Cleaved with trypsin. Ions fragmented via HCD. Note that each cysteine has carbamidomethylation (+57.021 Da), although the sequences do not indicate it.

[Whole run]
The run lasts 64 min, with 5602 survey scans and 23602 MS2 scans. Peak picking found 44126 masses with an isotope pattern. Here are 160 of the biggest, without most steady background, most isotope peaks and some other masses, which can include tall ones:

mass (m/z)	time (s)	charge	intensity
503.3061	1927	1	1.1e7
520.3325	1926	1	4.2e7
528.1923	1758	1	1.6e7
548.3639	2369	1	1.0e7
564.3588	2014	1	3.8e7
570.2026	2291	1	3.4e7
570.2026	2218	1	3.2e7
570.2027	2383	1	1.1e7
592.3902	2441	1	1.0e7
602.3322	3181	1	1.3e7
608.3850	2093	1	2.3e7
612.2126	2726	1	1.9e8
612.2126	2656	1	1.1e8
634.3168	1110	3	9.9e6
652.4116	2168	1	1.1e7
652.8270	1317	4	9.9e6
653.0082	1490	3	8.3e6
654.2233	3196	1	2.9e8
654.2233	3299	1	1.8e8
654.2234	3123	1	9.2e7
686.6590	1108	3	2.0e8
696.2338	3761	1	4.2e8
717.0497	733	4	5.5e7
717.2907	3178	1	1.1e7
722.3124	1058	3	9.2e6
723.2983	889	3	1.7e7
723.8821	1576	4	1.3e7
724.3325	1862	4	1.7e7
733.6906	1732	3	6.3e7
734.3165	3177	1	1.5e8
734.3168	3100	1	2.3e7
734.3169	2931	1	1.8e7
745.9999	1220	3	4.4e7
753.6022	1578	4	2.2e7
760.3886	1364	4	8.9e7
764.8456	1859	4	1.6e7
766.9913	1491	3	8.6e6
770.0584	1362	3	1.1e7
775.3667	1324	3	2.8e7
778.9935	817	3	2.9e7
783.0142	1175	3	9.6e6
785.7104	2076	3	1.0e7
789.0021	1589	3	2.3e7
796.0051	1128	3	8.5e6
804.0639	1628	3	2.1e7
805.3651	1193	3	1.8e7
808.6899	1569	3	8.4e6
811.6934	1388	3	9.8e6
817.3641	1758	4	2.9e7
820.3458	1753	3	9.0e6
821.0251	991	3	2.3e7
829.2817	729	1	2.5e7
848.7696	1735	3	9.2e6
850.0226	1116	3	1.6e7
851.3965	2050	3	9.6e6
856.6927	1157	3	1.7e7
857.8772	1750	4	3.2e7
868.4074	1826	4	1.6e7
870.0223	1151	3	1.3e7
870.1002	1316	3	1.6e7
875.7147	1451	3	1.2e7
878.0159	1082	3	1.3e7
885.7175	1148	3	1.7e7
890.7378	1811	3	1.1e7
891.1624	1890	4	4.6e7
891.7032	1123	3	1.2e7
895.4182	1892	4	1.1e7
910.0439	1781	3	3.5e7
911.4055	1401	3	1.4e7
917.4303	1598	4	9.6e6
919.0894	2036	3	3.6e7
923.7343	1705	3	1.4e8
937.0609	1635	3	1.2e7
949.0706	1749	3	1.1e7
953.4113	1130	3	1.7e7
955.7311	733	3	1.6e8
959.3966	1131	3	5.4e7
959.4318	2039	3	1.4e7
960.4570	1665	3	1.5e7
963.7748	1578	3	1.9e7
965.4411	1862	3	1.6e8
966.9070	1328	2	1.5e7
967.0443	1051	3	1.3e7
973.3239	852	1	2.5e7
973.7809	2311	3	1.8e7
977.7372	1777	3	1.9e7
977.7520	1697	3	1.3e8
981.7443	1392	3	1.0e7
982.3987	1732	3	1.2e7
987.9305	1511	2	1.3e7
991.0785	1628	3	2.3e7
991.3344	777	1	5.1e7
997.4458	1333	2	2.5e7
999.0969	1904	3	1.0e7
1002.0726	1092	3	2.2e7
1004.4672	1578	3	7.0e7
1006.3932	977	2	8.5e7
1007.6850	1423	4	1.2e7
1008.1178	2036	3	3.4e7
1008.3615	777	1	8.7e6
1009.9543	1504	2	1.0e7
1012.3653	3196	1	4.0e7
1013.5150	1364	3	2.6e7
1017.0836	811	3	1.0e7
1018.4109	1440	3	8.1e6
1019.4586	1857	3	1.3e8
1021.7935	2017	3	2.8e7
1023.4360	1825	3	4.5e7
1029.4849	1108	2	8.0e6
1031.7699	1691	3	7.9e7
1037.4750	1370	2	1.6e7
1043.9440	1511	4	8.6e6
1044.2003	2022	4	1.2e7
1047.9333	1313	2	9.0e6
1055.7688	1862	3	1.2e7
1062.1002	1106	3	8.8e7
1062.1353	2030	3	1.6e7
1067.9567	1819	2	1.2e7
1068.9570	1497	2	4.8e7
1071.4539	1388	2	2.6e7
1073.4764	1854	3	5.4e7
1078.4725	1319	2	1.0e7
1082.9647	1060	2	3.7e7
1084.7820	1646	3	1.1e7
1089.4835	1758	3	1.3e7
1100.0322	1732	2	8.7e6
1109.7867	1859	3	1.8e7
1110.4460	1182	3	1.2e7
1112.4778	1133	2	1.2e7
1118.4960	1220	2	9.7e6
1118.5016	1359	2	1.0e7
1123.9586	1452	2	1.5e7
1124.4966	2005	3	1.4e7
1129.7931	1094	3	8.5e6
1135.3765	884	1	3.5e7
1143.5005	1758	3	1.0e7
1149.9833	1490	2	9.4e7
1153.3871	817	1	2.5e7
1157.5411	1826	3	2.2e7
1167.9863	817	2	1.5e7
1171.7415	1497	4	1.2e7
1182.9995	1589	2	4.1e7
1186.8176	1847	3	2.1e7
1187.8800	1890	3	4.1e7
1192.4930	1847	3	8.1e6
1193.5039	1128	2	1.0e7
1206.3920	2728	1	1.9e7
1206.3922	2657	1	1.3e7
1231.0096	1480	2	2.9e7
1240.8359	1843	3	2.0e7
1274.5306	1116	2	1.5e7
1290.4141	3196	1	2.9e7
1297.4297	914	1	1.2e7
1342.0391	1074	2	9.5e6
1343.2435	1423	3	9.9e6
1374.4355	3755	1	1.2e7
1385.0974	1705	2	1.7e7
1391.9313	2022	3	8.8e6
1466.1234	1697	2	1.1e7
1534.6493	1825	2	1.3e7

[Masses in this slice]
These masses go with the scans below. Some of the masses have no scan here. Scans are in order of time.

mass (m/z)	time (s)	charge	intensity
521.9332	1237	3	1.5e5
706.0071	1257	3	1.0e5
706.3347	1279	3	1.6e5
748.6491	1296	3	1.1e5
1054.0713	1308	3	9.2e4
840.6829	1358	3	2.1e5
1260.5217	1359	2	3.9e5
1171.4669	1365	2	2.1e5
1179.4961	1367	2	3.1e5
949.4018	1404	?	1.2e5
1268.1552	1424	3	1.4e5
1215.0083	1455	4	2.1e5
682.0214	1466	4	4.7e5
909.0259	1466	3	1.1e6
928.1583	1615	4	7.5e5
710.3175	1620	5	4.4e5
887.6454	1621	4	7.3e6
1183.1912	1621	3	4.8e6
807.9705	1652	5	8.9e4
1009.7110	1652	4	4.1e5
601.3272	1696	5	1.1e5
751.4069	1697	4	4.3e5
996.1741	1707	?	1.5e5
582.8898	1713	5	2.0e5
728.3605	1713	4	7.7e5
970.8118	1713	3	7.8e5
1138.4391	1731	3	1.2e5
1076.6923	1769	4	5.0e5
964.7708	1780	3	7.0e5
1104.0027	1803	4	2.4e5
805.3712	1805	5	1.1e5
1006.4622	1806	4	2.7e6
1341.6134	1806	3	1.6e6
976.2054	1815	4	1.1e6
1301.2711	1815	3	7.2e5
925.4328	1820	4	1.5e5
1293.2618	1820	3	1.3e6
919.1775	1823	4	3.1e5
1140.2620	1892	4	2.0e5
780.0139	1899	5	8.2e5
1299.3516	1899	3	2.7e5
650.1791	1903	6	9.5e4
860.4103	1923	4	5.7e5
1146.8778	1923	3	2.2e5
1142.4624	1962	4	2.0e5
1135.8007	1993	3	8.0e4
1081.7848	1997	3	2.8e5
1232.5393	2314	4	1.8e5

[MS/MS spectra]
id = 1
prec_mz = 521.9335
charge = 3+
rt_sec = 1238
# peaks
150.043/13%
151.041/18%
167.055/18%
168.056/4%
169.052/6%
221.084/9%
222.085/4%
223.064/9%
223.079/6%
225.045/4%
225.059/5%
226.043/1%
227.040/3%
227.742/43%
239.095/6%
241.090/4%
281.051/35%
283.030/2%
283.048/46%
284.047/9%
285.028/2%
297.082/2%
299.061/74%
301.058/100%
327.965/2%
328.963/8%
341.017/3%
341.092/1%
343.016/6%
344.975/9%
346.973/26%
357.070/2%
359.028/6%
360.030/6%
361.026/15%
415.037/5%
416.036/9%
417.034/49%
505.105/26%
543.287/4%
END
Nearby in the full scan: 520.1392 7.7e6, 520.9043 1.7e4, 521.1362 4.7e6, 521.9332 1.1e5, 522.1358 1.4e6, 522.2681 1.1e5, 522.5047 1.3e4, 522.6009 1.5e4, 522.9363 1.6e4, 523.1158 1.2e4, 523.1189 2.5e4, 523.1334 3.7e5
Matched peaks:
- 543.287: y5
Top hit: QAVPGPQQSQPPSSR
P(correct): 0.60

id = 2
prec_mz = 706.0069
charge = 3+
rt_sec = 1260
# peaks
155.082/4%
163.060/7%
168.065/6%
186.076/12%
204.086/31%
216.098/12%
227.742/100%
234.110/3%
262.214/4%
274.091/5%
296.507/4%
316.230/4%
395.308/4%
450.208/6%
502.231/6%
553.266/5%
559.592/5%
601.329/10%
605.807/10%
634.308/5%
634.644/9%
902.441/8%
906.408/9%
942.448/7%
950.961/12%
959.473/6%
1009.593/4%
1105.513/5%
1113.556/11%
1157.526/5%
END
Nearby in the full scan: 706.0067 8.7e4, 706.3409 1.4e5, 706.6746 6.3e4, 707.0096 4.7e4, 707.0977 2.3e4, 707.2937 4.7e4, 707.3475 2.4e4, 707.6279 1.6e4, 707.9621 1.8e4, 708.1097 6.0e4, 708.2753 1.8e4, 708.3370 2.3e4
Matched peaks:
- 601.329: y6
- 959.473: y10
- 1113.556: y12 +PG
- 605.807: y13(2+) +P
- 634.308: y14(2+) +G
- 902.441: y19(2+)
- 950.961: y20(2+) +P
- 216.098: b2 +SQ
- 906.408: b9
- 502.231: b10(2+) +P
- 1157.526: b12 +PG
- 942.448: y10-17
- 450.208: int(PNHT)
Top hit: SQPNHTPSGPPGPSSSPVSNGK
P(correct): 0.90

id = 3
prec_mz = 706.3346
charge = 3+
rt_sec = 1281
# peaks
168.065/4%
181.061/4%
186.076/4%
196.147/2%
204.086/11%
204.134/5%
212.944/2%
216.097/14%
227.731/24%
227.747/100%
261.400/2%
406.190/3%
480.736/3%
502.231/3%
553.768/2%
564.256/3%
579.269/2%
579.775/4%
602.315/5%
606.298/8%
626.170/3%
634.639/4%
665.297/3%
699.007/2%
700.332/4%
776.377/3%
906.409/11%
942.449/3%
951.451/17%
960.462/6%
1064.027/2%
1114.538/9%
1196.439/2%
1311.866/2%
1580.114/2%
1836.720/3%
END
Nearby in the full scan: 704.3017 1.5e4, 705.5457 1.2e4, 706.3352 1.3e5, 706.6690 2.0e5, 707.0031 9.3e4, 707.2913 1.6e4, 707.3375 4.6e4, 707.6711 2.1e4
Relative to scan 2, this peptide measures about 0.98 Da heavier. The peaks in common include that scan's b2, b9 and b10(2+). Moved by the same mass, divided by the ion's charge: that scan's y6 to 602.315, y10 to 960.462, y12 to 1114.538, y13(2+) to 606.298, y20(2+) to 951.451.
Matched peaks:
- 204.134: y2 +GK
- 406.190: y4 +SN[+0.9840]
- 602.315: y6 +PV
- 776.377: y8 +SS
- 960.462: y10 +PS
- 480.736: y10(2+)
- 1114.538: y12 +PG
- 606.298: y13(2+) +P
- 951.451: y20(2+)
- 634.639: y20(3+)
- 216.097: b2 +SQ
- 564.256: b5 +PNH
- 665.297: b6 +T
- 906.409: b9 +PSG
- 502.231: b10(2+) +P
- 579.269: b12(2+) +PG
- 942.449: y10-18
- 700.332: precursor-18(3+)
Top hit: SQPNHTPSGPPGPSSSPVSN[+0.9840]GK
P(correct): 0.90

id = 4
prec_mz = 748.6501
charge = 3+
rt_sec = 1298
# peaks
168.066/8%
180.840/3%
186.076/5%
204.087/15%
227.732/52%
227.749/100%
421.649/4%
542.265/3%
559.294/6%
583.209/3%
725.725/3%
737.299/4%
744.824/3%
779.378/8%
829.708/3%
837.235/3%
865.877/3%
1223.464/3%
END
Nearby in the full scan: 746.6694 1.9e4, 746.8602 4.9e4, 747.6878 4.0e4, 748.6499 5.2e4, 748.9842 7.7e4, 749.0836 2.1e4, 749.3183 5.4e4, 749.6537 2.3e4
Matched peaks:
- 559.294: y4
- 779.378: y6 +GY
- 1223.464: b11
- 542.265: y4-17
Top hit: TNYDHYGDAGENQGYQQQR
P(correct): 0.60

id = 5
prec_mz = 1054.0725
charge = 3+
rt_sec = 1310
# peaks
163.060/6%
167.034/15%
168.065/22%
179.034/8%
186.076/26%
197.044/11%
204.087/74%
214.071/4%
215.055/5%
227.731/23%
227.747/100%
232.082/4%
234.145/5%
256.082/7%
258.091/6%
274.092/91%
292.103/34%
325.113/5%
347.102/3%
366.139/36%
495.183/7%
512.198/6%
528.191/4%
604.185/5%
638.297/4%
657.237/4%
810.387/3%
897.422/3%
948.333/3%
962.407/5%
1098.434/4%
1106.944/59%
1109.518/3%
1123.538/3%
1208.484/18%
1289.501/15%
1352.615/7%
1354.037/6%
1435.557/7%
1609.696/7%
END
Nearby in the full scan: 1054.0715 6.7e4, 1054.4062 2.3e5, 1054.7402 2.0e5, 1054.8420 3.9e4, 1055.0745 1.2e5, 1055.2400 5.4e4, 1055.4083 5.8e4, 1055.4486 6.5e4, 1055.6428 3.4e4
Matched peaks:
- 234.145: y2 +SK
- 638.297: y6
- 810.387: y8 +TA
- 897.422: y9 +S
- 1352.615: y13
- 1609.696: y15 +PC
- 962.407: y18(2+) +GPC
- 347.102: b3 +CEG
- 604.185: b5 +PC
- 168.065: HexNAc-2H2O
- 186.076: HexNAc-H2O
- 204.087: HexNAc
- 274.092: NeuAc-H2O
- 292.103: NeuAc
- 366.139: HexHexNAc
- 657.237: HexHexNAcNeuAc
- 1106.944: Y0(2+)
- 1208.484: Y1(2+)
- 258.091: int(PC)
Top hit: CEGPCPCPTEQSTASTTDSK with O-linked sugar of composition HexNAc1Hex1NeuAc2 (+947.323 Da); the site is not settled
P(correct): 0.90

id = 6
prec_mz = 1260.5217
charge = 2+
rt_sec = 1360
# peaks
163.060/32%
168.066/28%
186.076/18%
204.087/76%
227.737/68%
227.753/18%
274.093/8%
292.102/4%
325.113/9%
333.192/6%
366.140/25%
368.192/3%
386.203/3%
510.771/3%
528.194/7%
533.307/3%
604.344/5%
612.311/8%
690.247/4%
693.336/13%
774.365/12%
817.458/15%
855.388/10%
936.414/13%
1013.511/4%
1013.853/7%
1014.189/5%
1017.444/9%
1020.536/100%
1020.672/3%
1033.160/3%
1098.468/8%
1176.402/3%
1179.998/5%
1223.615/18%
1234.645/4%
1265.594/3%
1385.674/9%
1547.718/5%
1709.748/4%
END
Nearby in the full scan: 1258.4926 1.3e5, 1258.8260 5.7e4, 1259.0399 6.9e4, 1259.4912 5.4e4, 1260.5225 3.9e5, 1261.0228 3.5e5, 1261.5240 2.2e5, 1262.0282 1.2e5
Matched peaks:
- 333.192: y2 +WK
- 533.307: y4 +TV
- 604.344: y5 +A
- 386.203: b4
- 368.192: b4-18
- 168.066: HexNAc-2H2O
- 186.076: HexNAc-H2O
- 204.087: HexNAc
- 366.140: HexHexNAc
- 510.771: Y1(2+)
- 528.194: Hex2HexNAc
- 612.311: Y2(2+)
- 693.336: Y3(2+)
- 774.365: Y4(2+)
- 817.458: Y0
- 855.388: Y5(2+)
- 1020.536: Y1
- 1223.615: Y2
- 1385.674: Y3
- 1547.718: Y4
- 1709.748: Y5
Top hit: VNATVWK, glycosylated (about 1703 Da of glycan, composition uncertain)
P(correct): 0.90

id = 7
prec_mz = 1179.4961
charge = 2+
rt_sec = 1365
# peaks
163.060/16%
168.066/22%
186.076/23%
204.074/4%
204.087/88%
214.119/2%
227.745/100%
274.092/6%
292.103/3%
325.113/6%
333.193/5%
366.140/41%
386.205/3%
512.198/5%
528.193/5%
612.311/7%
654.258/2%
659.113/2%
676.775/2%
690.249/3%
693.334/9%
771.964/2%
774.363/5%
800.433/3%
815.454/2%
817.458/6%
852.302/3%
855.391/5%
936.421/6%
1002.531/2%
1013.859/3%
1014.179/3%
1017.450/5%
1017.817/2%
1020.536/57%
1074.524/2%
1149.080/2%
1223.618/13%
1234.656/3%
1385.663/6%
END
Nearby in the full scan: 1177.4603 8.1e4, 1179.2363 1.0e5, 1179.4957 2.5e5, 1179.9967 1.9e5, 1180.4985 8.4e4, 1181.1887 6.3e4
Matched peaks:
- 333.193: y2 +WK
- 214.119: b2 +VN
- 386.205: b4 +AT
- 168.066: HexNAc-2H2O
- 186.076: HexNAc-H2O
- 204.087: HexNAc
- 366.140: HexHexNAc
- 528.193: Hex2HexNAc
- 612.311: Y2(2+)
- 693.334: Y3(2+)
- 774.363: Y4(2+)
- 817.458: Y0
- 855.391: Y5(2+)
- 1020.536: Y1
- 1223.618: Y2
- 1385.663: Y3
Top hit: VNATVWK plus an N-glycan near 1541 Da; its composition is open
P(correct): 0.90

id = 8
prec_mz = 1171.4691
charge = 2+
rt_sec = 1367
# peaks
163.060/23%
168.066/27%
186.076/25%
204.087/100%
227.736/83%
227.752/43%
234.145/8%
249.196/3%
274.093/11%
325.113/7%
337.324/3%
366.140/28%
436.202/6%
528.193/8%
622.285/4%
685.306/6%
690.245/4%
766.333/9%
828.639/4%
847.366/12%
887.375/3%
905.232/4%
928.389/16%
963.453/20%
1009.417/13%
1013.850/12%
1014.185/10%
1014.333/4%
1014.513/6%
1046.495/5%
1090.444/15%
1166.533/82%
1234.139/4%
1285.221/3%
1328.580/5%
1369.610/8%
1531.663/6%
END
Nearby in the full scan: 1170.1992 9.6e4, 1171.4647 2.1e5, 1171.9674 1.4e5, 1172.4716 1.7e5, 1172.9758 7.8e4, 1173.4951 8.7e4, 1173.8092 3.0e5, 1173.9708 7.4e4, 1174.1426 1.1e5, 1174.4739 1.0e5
Matched peaks:
- 234.145: y2 +SK
- 436.202: y4 +SD
- 622.285: y5 +W
- 168.066: HexNAc-2H2O
- 186.076: HexNAc-H2O
- 204.087: HexNAc
- 366.140: HexHexNAc
- 528.193: Hex2HexNAc
- 685.306: Y2(2+)
- 766.333: Y3(2+)
- 847.366: Y4(2+)
- 928.389: Y5(2+)
- 963.453: Y0
- 1166.533: Y1
- 1369.610: Y2
- 1531.663: Y3
Top hit: GIGN[+1378.4757]WSDSK
P(correct): 0.90

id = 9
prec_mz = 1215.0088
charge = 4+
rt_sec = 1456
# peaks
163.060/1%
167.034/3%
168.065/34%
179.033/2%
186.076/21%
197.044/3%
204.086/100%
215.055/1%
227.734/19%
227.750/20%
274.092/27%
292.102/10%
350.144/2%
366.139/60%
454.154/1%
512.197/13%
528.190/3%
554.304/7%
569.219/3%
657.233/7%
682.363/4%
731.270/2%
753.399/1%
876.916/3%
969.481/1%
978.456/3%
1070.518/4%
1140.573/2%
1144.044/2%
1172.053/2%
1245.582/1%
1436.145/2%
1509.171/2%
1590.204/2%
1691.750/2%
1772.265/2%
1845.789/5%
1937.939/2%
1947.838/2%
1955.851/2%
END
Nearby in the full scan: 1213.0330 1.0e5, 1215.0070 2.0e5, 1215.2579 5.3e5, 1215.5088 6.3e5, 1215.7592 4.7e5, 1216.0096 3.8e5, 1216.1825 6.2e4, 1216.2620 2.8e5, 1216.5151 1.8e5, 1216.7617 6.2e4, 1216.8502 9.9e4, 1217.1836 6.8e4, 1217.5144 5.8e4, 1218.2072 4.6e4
Matched peaks:
- 554.304: y5
- 682.363: y7 +GA
- 753.399: y8 +A
- 1140.573: y13
- 876.916: y20(2+)
- 168.065: HexNAc-2H2O
- 186.076: HexNAc-H2O
- 204.086: HexNAc
- 274.092: NeuAc-H2O
- 292.102: NeuAc
- 366.139: HexHexNAc
- 512.197: HexHexNAcFuc
- 528.190: Hex2HexNAc
- 657.233: HexHexNAcNeuAc
- 1070.518: Y1(2+)
- 1172.053: Y2(2+)
Top hit: ALPGGTDN[+2919.0419]ASAASAAGAPGPQR picked at isotope +1
P(correct): 0.90

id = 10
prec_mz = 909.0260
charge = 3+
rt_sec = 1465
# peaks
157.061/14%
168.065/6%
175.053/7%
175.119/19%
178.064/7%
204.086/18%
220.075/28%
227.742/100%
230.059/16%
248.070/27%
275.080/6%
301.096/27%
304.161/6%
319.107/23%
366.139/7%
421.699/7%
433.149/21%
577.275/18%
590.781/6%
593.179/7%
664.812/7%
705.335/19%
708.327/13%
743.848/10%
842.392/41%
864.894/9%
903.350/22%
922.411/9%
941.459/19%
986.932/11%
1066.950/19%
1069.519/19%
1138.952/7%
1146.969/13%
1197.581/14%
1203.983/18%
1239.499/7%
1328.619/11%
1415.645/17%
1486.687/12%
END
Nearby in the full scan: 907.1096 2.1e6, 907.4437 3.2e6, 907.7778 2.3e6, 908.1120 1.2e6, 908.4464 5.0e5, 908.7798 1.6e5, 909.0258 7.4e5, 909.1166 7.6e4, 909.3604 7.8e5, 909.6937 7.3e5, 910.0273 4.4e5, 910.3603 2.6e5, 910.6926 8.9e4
Matched peaks:
- 175.119: y1 +R
- 304.161: y2 +E
- 577.275: y4 +CI
- 705.335: y5 +Q
- 842.392: y6 +H
- 421.699: y6(2+)
- 941.459: y7 +V
- 1069.519: y8 +Q
- 1197.581: y9 +Q
- 1328.619: y10 +M
- 664.812: y10(2+)
- 1415.645: y11 +S
- 708.327: y11(2+)
- 1486.687: y12 +A
- 743.848: y12(2+)
- 864.894: y14(2+) +NQ
- 922.411: y15(2+) +D
- 986.932: y16(2+) +E
- 1066.950: y17(2+) +C
- 1146.969: y18(2+) +C
- 1203.983: y19(2+) +N
- 1239.499: y20(2+) +A
- 248.070: b2 +CS
- 319.107: b3 +A
- 433.149: b4 +N
- 593.179: b5 +C
- 590.781: y9-17(2+)
- 230.059: b2-18
- 301.096: b3-18
- 220.075: a2
- 903.350: precursor-17(3+)
- 275.080: int(NC)
Top hit: CSANCCEDNQASMQQVHQCIER
P(correct): 0.99

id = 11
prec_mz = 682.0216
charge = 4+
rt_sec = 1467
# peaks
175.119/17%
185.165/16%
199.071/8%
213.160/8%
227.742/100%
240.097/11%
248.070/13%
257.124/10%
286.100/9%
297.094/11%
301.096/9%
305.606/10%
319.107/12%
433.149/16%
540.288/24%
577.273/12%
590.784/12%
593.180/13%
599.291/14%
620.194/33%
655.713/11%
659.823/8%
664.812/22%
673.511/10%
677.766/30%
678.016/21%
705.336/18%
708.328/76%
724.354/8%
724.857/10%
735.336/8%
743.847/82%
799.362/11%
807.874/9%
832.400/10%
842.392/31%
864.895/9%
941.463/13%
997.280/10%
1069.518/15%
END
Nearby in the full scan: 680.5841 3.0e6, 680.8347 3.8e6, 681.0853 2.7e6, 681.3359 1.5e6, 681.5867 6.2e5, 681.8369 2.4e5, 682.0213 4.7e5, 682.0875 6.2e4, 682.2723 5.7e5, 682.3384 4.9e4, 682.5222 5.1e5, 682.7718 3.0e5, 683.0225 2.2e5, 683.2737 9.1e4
Same neutral mass as scan 10, at another charge and at about the same time. Recurring here: that scan's y5, y6, y7, y8, y10(2+), y11(2+), y12(2+) and y14(2+).
Matched peaks:
- 175.119: y1 +R
- 577.273: y4 +CIE
- 705.336: y5 +Q
- 842.392: y6 +H
- 941.463: y7 +V
- 1069.518: y8 +Q
- 599.291: y9(2+) +Q
- 664.812: y10(2+) +M
- 708.328: y11(2+) +S
- 743.847: y12(2+) +A
- 807.874: y13(2+) +Q
- 864.895: y14(2+) +N
- 248.070: b2 +CS
- 319.107: b3 +A
- 433.149: b4 +N
- 593.180: b5 +C
- 997.280: b8 +CED
- 590.784: y9-17(2+)
- 735.336: y12-17(2+)
- 799.362: y13-17(2+)
- 301.096: b3-18
- 677.766: precursor-17(4+)
- 257.124: int(QQ)
- 678.016: precursor-17(4+) 13C
Top hit: CSANCCEDNQASMQQVHQCIER
P(correct): 0.99

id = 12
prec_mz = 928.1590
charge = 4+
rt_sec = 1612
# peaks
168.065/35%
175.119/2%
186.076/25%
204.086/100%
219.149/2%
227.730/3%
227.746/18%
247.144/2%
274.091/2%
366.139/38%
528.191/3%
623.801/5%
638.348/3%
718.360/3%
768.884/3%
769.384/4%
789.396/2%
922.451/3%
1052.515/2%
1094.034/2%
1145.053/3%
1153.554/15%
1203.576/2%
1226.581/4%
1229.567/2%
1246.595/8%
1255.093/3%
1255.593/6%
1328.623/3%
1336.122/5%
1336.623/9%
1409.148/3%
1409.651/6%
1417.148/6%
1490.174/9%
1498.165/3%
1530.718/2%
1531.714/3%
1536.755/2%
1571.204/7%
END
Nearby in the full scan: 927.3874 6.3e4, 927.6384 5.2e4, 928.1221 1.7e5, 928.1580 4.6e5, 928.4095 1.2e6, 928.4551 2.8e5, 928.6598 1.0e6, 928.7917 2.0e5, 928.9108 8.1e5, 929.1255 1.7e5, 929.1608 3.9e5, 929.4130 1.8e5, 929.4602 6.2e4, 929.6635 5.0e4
Matched peaks: none
Top hit: unidentified

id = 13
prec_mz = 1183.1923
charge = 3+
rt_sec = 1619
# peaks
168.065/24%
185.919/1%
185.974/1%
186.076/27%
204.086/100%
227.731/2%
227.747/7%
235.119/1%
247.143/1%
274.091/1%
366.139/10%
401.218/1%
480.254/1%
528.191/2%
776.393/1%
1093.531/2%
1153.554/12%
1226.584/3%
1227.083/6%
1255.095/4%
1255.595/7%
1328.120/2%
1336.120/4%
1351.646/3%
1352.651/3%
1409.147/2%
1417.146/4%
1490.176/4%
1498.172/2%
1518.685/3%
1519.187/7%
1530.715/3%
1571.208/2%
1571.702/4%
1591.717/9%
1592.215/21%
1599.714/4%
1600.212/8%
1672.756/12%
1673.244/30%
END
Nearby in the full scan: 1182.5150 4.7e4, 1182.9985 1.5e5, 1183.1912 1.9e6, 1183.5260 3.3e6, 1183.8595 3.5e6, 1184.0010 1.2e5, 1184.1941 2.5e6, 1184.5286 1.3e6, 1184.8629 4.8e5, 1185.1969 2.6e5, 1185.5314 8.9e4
Matched peaks:
- 480.254: y4
- 1093.531: y9
- 247.143: b2 +VF
- 776.393: b7
- 401.218: b4-18
- 168.065: HexNAc-2H2O
- 186.076: HexNAc-H2O
- 204.086: HexNAc
- 366.139: HexHexNAc
- 528.191: Hex2HexNAc
- 1153.554: Y1(2+)
- 1226.584: Y1+Fuc(2+)
- 1255.095: Y2(2+)
- 1328.120: Y2+Fuc(2+)
- 1336.120: Y3(2+)
- 1417.146: Y4(2+)
- 1498.172: Y5(2+)
- 235.119: int(PH)
- 1227.083: Y1+Fuc(2+) 13C
- 1255.595: Y2(2+) 13C
Top hit: VFTAQTQPHEEQLN[+1444.5339]GTFR
P(correct): 0.90

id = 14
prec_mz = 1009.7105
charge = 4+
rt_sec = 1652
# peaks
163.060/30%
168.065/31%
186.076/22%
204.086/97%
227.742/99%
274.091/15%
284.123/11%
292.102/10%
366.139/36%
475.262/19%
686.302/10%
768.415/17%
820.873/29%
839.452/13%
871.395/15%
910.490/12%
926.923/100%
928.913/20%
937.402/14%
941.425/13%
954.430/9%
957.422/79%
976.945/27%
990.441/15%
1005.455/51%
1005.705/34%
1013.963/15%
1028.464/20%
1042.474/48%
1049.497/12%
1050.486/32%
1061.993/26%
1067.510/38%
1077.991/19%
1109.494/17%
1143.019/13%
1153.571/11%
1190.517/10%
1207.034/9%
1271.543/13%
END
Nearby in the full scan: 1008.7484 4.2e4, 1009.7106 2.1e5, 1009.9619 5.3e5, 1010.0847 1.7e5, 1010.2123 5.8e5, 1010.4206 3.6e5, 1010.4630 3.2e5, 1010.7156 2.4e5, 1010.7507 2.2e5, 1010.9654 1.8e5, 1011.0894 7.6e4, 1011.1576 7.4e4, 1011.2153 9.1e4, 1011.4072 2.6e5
Matched peaks:
- 475.262: y4
- 768.415: y7 +GHV
- 839.452: y8 +A
- 910.490: y9 +A
- 1153.571: y11 +DQ
- 820.873: y15(2+)
- 871.395: y16(2+) +T
- 928.913: y17(2+) +D
- 957.422: y18(2+) +G
- 1013.963: y19(2+) +I
- 1042.474: y20(2+) +G
- 1077.991: y21(2+) +A
- 1207.034: y23(2+) +EE
- 990.441: y29(3+)
- 954.430: b9
- 1067.510: b10 +I
- 941.425: b18(2+)
- 976.945: b19(2+) +A
- 1005.455: b20(2+) +G
- 1061.993: b21(2+) +I
- 284.123: b3-17
- 937.402: b9-17
- 1049.497: b10-18
- 1050.486: b10-17
Top hit: QATAQSHTEIPEGTTAEEAGIGDTPNM[+15.9949]EDQAAGHVTQAR
P(correct): 0.90

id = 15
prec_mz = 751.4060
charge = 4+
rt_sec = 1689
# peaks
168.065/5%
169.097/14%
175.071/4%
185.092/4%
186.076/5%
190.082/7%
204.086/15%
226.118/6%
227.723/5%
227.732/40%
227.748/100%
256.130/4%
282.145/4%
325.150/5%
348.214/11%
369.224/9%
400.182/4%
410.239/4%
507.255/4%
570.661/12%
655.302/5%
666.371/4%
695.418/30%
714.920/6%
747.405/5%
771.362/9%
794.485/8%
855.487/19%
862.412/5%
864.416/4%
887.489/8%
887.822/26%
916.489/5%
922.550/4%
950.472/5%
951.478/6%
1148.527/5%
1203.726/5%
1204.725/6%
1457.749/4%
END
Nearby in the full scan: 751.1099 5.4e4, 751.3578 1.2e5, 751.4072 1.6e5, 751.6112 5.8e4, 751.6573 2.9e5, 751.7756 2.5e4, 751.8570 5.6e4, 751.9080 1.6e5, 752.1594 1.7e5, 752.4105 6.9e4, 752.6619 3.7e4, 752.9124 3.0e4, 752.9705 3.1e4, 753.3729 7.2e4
Matched peaks:
- 369.224: y3 +PPR
- 695.418: y6 +PTK
- 348.214: y6(2+)
- 794.485: y7 +V
- 922.550: y8 +Q
- 1203.726: y11 +PAL
- 714.920: y14(2+) +PGA
- 855.487: y17(2+) +PPS
- 570.661: y17(3+)
- 887.489: y27(3+)
- 916.489: y28(3+) +S
- 169.097: b2 +PA
- 256.130: b3 +S
- 325.150: b4-18
- 1148.527: b13-17
- 226.118: int(PGA)
- 282.145: int(SPP)
- 400.182: int(PSQS)
- 410.239: int(KPPS)
- 507.255: int(PPSPGA)
- 1204.725: y11 13C
Top hit: PASSPPSQSASPAKPPSPGAPALQVPTKPPR
P(correct): 0.90

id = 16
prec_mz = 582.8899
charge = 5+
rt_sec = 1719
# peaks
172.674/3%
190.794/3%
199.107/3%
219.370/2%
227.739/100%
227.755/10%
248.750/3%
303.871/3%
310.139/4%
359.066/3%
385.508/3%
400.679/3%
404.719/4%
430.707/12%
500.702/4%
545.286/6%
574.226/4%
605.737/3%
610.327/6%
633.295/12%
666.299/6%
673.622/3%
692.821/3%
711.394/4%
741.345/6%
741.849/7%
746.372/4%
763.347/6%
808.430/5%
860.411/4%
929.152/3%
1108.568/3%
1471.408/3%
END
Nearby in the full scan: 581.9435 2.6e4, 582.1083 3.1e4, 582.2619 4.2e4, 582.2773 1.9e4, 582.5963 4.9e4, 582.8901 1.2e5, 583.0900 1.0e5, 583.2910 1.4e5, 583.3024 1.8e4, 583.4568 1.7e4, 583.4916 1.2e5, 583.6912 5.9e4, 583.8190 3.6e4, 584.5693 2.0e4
Matched peaks:
- 666.299: y6
- 763.347: y7 +P
- 860.411: y8 +P
- 430.707: y8(2+)
- 692.821: y13(2+)
- 741.345: y14(2+) +P
- 610.327: b6
- 808.430: b8 +PT
- 404.719: b8(2+)
- 545.286: b11-18(2+)
- 310.139: int(PPD)
- 741.849: y14(2+) 13C
Top hit: RPTTPGPTPTTPPQPPDPSQPPPGPMQH
P(correct): 0.90

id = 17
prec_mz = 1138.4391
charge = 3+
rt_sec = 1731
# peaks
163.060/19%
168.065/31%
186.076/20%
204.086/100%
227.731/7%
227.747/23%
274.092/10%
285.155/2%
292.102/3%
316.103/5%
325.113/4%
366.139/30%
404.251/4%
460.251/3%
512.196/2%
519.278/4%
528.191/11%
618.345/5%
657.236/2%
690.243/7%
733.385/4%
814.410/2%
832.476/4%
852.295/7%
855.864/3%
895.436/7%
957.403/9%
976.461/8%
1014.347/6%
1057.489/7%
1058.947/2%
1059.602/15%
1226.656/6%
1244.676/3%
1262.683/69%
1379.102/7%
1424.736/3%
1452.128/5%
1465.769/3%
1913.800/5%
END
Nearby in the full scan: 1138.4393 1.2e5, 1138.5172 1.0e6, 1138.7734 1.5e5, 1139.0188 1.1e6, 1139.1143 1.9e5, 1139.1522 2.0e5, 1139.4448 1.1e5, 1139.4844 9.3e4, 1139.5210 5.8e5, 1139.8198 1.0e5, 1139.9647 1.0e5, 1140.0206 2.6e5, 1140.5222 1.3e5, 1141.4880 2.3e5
Matched peaks: none
Top hit: unknown

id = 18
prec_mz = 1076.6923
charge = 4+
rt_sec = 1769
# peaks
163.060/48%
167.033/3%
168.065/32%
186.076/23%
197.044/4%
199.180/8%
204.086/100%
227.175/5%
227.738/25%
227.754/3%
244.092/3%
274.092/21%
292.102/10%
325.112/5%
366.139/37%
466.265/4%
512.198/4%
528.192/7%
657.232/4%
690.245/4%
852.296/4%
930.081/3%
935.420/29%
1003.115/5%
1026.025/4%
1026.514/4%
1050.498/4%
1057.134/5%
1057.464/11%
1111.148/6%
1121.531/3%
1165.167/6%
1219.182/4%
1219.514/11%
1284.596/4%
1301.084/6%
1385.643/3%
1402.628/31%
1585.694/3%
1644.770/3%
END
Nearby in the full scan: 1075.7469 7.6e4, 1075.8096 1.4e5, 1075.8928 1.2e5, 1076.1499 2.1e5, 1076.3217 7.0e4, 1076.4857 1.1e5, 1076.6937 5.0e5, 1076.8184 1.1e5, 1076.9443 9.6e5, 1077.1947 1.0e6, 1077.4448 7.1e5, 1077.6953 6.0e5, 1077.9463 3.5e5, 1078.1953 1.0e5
Matched peaks:
- 466.265: y4
- 1050.498: y9
- 1121.531: y10 +A
- 1284.596: y11 +Y
- 1385.643: y12 +T
- 227.175: b2 +IL
- 1219.514: b22-17(2+)
- 199.180: a2
- 168.065: HexNAc-2H2O
- 186.076: HexNAc-H2O
- 204.086: HexNAc
- 366.139: HexHexNAc
- 528.192: Hex2HexNAc
- 935.420: Y1(3+)
- 1003.115: Y2(3+)
- 1057.134: Y3(3+)
- 1111.148: Y4(3+)
- 1165.167: Y5(3+)
- 1301.084: Y0(2+)
- 1402.628: Y1(2+)
- 244.092: int(DQ)
- 1057.464: Y3(3+) 13C
Top hit: ILDQACGTDNQTYASSCHLFATK carrying about 1703 Da of N-glycan of unsettled composition
P(correct): 0.90

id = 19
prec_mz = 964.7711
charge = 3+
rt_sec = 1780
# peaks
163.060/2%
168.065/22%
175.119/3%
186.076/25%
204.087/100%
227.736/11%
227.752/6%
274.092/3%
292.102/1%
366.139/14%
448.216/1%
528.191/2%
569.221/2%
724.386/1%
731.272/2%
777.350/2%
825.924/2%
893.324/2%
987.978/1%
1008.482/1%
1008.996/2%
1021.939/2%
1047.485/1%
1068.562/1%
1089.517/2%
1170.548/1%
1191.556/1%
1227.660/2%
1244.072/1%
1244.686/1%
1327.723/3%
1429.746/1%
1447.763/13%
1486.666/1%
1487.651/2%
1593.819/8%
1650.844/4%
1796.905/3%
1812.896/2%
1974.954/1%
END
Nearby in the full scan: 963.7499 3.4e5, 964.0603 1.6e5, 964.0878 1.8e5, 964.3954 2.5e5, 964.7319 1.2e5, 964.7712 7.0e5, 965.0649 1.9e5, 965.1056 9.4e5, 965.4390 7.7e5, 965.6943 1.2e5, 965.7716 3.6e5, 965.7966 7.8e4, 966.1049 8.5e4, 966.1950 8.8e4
Matched peaks:
- 175.119: y1 +R
- 448.216: y4 +GTD
- 168.065: HexNAc-2H2O
- 186.076: HexNAc-H2O
- 204.087: HexNAc
- 366.139: HexHexNAc
- 528.191: Hex2HexNAc
- 724.386: Y1(2+)
- 825.924: Y2(2+)
- 987.978: Y4(2+)
- 1244.686: Y0
- 1447.763: Y1
- 1593.819: Y1+Fuc
- 1650.844: Y2
- 1796.905: Y2+Fuc
- 1812.896: Y3
- 1974.954: Y4
Top hit: IETILLNGTDR plus an N-glycan near 1648 Da; its composition is open
P(correct): 0.90

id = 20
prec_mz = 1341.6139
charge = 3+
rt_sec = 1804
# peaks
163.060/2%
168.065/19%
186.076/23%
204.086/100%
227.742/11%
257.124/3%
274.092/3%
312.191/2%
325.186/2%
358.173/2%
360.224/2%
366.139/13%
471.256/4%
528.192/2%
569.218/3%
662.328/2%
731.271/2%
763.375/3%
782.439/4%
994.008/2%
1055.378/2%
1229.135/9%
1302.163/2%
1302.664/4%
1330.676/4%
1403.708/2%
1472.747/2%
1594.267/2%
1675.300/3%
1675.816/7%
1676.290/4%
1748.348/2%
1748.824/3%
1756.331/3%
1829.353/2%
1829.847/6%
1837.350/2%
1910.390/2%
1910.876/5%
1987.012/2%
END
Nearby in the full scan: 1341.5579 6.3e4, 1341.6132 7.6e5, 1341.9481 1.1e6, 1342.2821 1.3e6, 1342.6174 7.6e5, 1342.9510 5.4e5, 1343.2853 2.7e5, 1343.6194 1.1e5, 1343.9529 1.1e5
Matched peaks:
- 662.328: y5
- 763.375: y6 +T
- 1472.747: y13
- 471.256: b4
- 782.439: b7 +PLT
- 325.186: b3-18
- 168.065: HexNAc-2H2O
- 186.076: HexNAc-H2O
- 204.086: HexNAc
- 366.139: HexHexNAc
- 528.192: Hex2HexNAc
- 1229.135: Y1(2+)
- 1302.163: Y1+Fuc(2+)
- 1330.676: Y2(2+)
- 1403.708: Y2+Fuc(2+)
- 257.124: int(QQ)
- 312.191: int(PLT)
- 358.173: int(TQQ)
- 1302.664: Y1+Fuc(2+) 13C
Top hit: ITQQPLTPASQVNLTCQVQK plus an N-glycan near 1769 Da; its composition is open
P(correct): 0.90

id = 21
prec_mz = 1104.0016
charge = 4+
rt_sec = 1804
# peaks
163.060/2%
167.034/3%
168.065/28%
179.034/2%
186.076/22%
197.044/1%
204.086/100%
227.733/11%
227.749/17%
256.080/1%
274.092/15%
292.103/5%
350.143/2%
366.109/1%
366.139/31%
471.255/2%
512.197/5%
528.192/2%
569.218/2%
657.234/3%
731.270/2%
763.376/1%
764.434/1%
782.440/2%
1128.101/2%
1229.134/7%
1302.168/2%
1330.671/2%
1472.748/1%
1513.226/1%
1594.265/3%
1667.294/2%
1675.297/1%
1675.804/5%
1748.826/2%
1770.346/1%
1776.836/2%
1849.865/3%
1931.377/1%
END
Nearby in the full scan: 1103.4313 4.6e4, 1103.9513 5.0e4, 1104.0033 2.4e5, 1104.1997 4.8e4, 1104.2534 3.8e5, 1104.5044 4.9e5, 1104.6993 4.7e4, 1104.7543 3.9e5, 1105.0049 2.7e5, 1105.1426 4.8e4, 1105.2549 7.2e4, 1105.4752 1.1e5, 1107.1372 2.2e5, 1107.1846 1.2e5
Matched peaks: none
Top hit: unidentified

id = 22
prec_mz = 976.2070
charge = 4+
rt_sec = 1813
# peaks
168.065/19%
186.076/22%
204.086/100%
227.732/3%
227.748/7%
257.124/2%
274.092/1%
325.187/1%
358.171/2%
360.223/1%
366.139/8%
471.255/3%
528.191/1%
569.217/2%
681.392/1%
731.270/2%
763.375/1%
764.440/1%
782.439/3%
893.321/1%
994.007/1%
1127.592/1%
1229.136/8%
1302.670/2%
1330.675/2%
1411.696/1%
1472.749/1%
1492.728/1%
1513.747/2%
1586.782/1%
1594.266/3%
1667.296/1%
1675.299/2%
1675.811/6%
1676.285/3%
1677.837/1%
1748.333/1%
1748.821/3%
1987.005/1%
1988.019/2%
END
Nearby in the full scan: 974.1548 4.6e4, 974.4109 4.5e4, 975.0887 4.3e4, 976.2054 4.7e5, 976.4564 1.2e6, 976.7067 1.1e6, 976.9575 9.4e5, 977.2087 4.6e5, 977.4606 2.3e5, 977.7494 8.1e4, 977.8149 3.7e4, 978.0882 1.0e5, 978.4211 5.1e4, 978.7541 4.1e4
Matched peaks:
- 763.375: y6
- 1472.749: y13
- 471.255: b4
- 681.392: b6 +PL
- 782.439: b7 +T
- 325.187: b3-18
- 168.065: HexNAc-2H2O
- 186.076: HexNAc-H2O
- 204.086: HexNAc
- 366.139: HexHexNAc
- 528.191: Hex2HexNAc
- 1127.592: Y0(2+)
- 1229.136: Y1(2+)
- 1330.675: Y2(2+)
- 1411.696: Y3(2+)
- 1492.728: Y4(2+)
- 257.124: int(QQ)
- 358.171: int(TQQ)
Top hit: ITQQPLTPASQVNLTCQVQK plus an N-glycan near 1648 Da; its composition is open
P(correct): 0.90

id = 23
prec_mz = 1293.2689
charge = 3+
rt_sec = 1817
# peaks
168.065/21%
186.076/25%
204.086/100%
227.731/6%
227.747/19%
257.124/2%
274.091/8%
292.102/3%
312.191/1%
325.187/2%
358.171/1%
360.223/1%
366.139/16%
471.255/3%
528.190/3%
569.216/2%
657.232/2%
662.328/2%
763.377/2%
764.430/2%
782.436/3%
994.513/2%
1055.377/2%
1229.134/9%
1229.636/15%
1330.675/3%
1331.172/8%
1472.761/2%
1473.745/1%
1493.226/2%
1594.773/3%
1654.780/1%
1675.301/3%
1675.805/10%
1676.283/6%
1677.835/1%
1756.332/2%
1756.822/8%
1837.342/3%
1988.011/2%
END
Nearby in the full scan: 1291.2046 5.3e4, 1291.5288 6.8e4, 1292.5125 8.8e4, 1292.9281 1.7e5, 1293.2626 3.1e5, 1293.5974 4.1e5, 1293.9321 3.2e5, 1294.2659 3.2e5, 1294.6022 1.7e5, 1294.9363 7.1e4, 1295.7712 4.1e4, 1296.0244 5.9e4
Matched peaks:
- 662.328: y5
- 763.377: y6 +T
- 1472.761: y13
- 471.255: b4
- 782.436: b7 +PLT
- 325.187: b3-18
- 764.430: b7-18
- 168.065: HexNAc-2H2O
- 186.076: HexNAc-H2O
- 204.086: HexNAc
- 366.139: HexHexNAc
- 528.190: Hex2HexNAc
- 1229.134: Y1(2+)
- 1330.675: Y2(2+)
- 257.124: int(QQ)
- 312.191: int(PLT)
- 358.171: int(TQQ)
- 1229.636: Y1(2+) 13C
- 1331.172: Y2(2+) 13C
Top hit: ITQQPLTPASQVNLTCQVQK, glycosylated (about 1623 Da of glycan, composition uncertain), taking the precursor as the M+1 isotope peak
P(correct): 0.90

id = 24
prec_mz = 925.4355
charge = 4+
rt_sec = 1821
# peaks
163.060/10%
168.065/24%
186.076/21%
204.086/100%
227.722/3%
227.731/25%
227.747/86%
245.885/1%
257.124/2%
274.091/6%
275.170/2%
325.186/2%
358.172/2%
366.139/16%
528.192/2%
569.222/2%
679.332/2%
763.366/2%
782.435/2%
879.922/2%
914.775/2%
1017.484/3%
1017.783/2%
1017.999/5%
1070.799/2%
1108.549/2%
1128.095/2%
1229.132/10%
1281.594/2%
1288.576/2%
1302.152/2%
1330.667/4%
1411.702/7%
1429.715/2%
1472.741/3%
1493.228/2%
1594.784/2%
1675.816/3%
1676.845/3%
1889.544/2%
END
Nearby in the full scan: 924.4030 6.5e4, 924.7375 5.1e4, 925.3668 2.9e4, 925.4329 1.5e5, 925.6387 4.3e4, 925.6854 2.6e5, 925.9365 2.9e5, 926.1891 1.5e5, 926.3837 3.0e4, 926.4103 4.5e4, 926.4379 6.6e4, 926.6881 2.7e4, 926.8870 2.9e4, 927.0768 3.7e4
Matched peaks: none
Top hit: unknown

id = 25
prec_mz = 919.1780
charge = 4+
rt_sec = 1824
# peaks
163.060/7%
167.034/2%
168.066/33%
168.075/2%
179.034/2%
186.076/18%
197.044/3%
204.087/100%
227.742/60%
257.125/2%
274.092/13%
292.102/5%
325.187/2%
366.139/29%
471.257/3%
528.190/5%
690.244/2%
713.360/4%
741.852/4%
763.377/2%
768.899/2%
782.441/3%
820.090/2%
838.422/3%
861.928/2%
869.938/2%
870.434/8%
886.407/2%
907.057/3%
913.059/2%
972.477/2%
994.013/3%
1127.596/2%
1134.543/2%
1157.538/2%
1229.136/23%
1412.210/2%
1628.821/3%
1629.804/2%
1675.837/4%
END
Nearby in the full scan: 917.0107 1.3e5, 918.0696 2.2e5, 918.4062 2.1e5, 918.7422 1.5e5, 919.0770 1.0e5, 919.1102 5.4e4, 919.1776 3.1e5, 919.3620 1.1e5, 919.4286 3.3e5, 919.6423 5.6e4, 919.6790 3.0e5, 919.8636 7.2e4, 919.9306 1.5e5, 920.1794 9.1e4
Matched peaks: none
Top hit: no confident match

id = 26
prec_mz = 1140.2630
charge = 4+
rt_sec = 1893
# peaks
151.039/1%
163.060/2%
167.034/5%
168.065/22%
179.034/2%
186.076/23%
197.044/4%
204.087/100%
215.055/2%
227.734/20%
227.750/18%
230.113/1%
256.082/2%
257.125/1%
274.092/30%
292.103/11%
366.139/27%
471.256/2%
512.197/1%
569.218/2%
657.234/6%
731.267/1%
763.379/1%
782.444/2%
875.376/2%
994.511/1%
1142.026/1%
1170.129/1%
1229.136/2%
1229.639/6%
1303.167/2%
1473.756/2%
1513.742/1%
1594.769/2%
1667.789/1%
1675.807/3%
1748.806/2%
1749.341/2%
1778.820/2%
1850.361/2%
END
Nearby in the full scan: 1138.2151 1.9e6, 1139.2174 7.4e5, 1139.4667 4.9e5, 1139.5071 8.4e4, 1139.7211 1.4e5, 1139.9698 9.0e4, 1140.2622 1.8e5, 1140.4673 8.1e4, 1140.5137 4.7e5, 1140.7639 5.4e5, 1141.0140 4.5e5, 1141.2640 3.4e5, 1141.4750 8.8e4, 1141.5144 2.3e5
Matched peaks: none
Top hit: unknown

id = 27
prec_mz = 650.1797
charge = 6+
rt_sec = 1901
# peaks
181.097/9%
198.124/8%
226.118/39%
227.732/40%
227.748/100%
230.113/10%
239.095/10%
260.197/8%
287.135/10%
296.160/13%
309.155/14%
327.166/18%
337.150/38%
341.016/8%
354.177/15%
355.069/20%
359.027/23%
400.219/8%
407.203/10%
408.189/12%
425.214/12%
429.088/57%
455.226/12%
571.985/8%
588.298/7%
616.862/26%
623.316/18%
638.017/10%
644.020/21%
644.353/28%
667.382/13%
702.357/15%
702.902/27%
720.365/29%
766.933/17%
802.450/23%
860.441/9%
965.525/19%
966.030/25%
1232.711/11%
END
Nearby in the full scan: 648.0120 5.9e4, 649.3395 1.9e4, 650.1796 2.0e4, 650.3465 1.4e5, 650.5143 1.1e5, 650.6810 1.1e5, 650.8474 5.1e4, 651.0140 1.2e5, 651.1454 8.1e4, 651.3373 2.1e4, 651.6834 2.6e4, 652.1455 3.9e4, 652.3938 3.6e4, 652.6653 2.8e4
Matched peaks:
- 260.197: y2 +LK
- 1232.711: y10
- 616.862: y10(2+)
- 667.382: y11(2+) +T
- 702.902: y12(2+) +A
- 766.933: y13(2+) +Q
- 802.450: y14(2+) +A
- 965.525: y17(2+) +PTQ
- 644.020: y17(3+)
- 226.118: b2 +QP
- 354.177: b3 +Q
- 425.214: b4 +A
- 720.365: b7 +PPT
- 337.150: b3-17
- 407.203: b4-18
- 408.189: b4-17
- 702.357: b7-18
- 198.124: a2
- 230.113: int(QT)
- 287.135: int(TQG)
- 296.160: int(PPT)
- 309.155: int(TPQ-18)
- 327.166: int(TPQ)
- 400.219: int(TQGL)
- 455.226: int(TPQQ)
- 623.316: int(PQQTPA)
- 644.353: y17(3+) 13C
- 966.030: y17(2+) 13C
Top hit: QPQAPPTPQQTPAPQTQGLPTQAQATPQHQQQLLLK
P(correct): 0.90

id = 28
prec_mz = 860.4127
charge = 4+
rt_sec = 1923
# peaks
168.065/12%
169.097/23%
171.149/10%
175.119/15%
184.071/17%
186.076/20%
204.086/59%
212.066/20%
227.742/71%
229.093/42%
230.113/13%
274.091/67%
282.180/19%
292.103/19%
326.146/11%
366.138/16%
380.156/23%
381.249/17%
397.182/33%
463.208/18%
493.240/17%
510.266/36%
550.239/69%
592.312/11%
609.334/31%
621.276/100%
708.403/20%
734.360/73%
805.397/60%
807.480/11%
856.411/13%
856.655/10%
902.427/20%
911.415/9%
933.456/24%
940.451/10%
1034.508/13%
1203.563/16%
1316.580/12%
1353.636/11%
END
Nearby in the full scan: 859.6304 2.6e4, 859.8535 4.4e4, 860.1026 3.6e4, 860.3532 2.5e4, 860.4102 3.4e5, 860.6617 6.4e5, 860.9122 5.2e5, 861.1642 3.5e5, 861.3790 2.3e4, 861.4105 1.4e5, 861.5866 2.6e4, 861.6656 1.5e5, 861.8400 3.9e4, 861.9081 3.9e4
Matched peaks:
- 175.119: y1 +R
- 463.208: y3 +CQ
- 550.239: y4 +S
- 621.276: y5 +A
- 734.360: y6 +L
- 805.397: y7 +A
- 933.456: y8 +Q
- 1034.508: y9 +T
- 1316.580: y24(2+)
- 229.093: b2 +NN
- 326.146: b3 +P
- 397.182: b4 +A
- 510.266: b5 +I
- 609.334: b6 +V
- 708.403: b7 +V
- 212.066: b2-17
- 380.156: b4-17
- 493.240: b5-17
- 592.312: b6-17
- 169.097: int(PA)
- 230.113: int(TQ)
- 282.180: int(PAI)
- 381.249: int(PAIV)
Top hit: NNPAIVVVGNNGQINYDHQNDGATQALASCQR
P(correct): 0.90

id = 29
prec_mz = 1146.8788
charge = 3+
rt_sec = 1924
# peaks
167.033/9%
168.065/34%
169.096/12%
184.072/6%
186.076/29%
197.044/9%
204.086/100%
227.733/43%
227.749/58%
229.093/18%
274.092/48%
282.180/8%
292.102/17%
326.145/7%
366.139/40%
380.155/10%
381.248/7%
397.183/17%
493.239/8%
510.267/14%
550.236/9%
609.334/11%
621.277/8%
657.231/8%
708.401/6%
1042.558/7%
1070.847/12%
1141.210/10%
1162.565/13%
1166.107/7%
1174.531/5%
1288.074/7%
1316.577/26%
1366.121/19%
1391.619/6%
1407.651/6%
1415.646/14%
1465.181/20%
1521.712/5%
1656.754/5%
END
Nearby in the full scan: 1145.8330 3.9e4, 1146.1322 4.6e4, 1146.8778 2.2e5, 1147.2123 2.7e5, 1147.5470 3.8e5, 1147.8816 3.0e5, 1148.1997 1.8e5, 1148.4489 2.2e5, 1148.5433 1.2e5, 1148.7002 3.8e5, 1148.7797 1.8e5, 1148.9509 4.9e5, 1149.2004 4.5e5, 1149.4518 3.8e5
Same neutral mass as scan 28, at another charge and at about the same time. Shared peaks include that scan's b3, b4, b5, b6, b7, y4, y5 and y24(2+).
Matched peaks:
- 550.236: y4
- 621.277: y5 +A
- 1162.565: y11
- 1391.619: y13 +ND
- 1656.754: y15 +HQ
- 1288.074: y23(2+)
- 1316.577: y24(2+) +G
- 1366.121: y25(2+) +V
- 1415.646: y26(2+) +V
- 1465.181: y27(2+) +V
- 1521.712: y28(2+) +I
- 1070.847: y30(3+) +PA
- 229.093: b2 +NN
- 326.145: b3 +P
- 397.183: b4 +A
- 510.267: b5 +I
- 609.334: b6 +V
- 708.401: b7 +V
- 380.155: b4-17
- 493.239: b5-17
- 1141.210: precursor-17(3+)
- 282.180: int(PAI)
- 381.248: int(PAIV)
Top hit: NNPAIVVVGNNGQINYDHQNDGATQALASCQR
P(correct): 0.90

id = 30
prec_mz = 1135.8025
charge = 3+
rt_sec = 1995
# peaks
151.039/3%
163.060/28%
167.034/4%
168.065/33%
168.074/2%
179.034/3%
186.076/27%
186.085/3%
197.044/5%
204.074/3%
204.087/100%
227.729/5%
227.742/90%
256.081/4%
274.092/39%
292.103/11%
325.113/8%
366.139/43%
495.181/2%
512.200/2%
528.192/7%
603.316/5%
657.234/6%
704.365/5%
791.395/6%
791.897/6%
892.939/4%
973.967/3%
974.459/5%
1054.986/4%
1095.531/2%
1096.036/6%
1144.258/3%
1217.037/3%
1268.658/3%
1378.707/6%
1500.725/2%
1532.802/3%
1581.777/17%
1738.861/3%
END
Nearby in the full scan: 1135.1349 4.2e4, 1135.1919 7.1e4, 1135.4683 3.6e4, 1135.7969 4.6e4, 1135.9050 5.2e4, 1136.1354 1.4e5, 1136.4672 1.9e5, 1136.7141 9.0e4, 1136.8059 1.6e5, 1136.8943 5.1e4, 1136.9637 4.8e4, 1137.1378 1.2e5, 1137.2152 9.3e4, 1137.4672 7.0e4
Matched peaks:
- 603.316: y5
- 704.365: y6 +T
- 186.085: b2 +NA
- 168.074: b2-18
- 168.065: HexNAc-2H2O
- 186.076: HexNAc-H2O
- 204.087: HexNAc
- 366.139: HexHexNAc
- 528.192: Hex2HexNAc
- 791.395: Y1(2+)
- 892.939: Y2(2+)
- 973.967: Y3(2+)
- 1054.986: Y4(2+)
- 1378.707: Y0
- 1581.777: Y1
- 791.897: Y1(2+) 13C
Top hit: NATFQITPDMIK carrying about 2027 Da of N-glycan of unsettled composition
P(correct): 0.90

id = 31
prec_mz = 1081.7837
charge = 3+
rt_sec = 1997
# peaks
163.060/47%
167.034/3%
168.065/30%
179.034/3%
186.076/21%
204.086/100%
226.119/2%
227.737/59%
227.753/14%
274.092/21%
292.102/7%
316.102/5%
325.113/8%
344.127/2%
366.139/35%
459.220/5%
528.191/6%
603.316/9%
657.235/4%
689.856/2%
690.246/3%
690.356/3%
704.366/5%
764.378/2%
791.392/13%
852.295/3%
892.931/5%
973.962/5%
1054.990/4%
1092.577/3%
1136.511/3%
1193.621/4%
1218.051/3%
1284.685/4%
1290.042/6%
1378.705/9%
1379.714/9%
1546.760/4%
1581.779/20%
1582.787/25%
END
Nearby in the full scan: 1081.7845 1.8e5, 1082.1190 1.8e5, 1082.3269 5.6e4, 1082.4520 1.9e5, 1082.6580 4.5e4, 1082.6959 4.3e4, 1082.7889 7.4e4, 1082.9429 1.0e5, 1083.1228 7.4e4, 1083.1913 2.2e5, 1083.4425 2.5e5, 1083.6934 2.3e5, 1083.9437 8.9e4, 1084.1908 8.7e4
Matched peaks:
- 603.316: y5
- 704.366: y6 +T
- 1092.577: y9 +FQI
- 1193.621: y10 +T
- 168.065: HexNAc-2H2O
- 186.076: HexNAc-H2O
- 204.086: HexNAc
- 366.139: HexHexNAc
- 528.191: Hex2HexNAc
- 689.856: Y0(2+)
- 791.392: Y1(2+)
- 892.931: Y2(2+)
- 973.962: Y3(2+)
- 1054.990: Y4(2+)
- 1378.705: Y0
- 1581.779: Y1
- 344.127: int(PDM)
- 690.356: Y0(2+) 13C
- 1379.714: Y0 13C
- 1582.787: Y1 13C
Top hit: NATFQITPDMIK carrying about 1865 Da of N-glycan of unsettled composition
P(correct): 0.90

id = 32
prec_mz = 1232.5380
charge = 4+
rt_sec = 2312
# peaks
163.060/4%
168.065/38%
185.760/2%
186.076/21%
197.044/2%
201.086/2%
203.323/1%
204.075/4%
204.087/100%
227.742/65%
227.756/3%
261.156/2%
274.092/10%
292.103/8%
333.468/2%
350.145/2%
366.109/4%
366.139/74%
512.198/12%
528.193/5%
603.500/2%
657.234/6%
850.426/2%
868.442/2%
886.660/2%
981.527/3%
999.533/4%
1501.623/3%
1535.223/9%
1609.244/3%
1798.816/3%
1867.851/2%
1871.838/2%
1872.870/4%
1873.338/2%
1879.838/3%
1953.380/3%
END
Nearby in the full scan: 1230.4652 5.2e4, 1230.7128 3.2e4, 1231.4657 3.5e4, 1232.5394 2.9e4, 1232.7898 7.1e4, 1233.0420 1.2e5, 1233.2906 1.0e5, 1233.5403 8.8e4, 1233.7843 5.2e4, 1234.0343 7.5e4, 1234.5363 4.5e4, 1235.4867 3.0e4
Matched peaks: none
Top hit: unassigned

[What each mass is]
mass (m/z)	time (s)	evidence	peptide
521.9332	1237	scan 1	QAVPGPQQSQPPSSR (uncertain)
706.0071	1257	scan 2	SQPNHTPSGPPGPSSSPVSNGK
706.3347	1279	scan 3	SQPNHTPSGPPGPSSSPVSN[+0.9840]GK
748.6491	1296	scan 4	TNYDHYGDAGENQGYQQQR (uncertain)
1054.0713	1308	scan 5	CEGPCPCPTEQSTASTTDSK, carrying O-linked sugar of composition HexNAc1Hex1NeuAc2 (+947.323 Da) at an undetermined site
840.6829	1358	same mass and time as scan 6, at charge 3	VNATVWK plus an N-glycan near 1703 Da; its composition is open
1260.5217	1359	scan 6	VNATVWK carrying about 1703 Da of N-glycan of unsettled composition
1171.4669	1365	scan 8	GIGN[+1378.4757]WSDSK
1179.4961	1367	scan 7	VNATVWK carrying about 1541 Da of N-glycan of unsettled composition
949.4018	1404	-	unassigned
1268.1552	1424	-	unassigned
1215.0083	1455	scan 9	ALPGGTDN[+2919.0419]ASAASAAGAPGPQR picked at isotope +1
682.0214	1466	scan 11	CSANCCEDNQASMQQVHQCIER
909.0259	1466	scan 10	CSANCCEDNQASMQQVHQCIER
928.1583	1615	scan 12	unassigned
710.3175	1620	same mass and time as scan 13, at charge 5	VFTAQTQPHEEQLN[+1444.5339]GTFR
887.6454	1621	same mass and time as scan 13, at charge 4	VFTAQTQPHEEQLN[+1444.5339]GTFR
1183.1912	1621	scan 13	VFTAQTQPHEEQLN[+1444.5339]GTFR
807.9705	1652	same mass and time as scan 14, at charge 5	QATAQSHTEIPEGTTAEEAGIGDTPNM[+15.9949]EDQAAGHVTQAR
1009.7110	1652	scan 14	QATAQSHTEIPEGTTAEEAGIGDTPNM[+15.9949]EDQAAGHVTQAR
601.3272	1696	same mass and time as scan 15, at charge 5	PASSPPSQSASPAKPPSPGAPALQVPTKPPR
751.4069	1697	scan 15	PASSPPSQSASPAKPPSPGAPALQVPTKPPR
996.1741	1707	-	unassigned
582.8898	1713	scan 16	RPTTPGPTPTTPPQPPDPSQPPPGPMQH
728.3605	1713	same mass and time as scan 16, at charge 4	RPTTPGPTPTTPPQPPDPSQPPPGPMQH
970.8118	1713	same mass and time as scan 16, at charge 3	RPTTPGPTPTTPPQPPDPSQPPPGPMQH
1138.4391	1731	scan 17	unassigned
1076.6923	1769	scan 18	ILDQACGTDNQTYASSCHLFATK carrying about 1703 Da of N-glycan of unsettled composition
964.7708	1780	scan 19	IETILLNGTDR plus an N-glycan near 1648 Da; its composition is open
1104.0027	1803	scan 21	unassigned
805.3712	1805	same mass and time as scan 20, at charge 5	ITQQPLTPASQVNLTCQVQK carrying about 1769 Da of N-glycan of unsettled composition
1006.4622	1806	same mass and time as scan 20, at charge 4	ITQQPLTPASQVNLTCQVQK carrying about 1769 Da of N-glycan of unsettled composition
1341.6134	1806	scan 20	ITQQPLTPASQVNLTCQVQK, glycosylated (about 1769 Da of glycan, composition uncertain)
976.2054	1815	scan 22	ITQQPLTPASQVNLTCQVQK, glycosylated (about 1648 Da of glycan, composition uncertain)
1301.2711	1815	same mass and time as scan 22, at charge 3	ITQQPLTPASQVNLTCQVQK with an N-glycan of about 1648 Da, composition not settled
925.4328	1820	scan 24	unassigned
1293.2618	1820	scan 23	ITQQPLTPASQVNLTCQVQK, glycosylated (about 1623 Da of glycan, composition uncertain), taking the precursor as the M+1 isotope peak
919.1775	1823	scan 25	unassigned
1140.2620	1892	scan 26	unassigned
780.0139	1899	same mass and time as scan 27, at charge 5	QPQAPPTPQQTPAPQTQGLPTQAQATPQHQQQLLLK
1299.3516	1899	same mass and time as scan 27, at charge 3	QPQAPPTPQQTPAPQTQGLPTQAQATPQHQQQLLLK
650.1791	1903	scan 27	QPQAPPTPQQTPAPQTQGLPTQAQATPQHQQQLLLK
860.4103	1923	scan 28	NNPAIVVVGNNGQINYDHQNDGATQALASCQR
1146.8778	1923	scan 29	NNPAIVVVGNNGQINYDHQNDGATQALASCQR
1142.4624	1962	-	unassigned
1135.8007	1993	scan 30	NATFQITPDMIK with an N-glycan of about 2027 Da, composition not settled
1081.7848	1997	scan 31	NATFQITPDMIK with an N-glycan of about 1865 Da, composition not settled
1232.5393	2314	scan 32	unassigned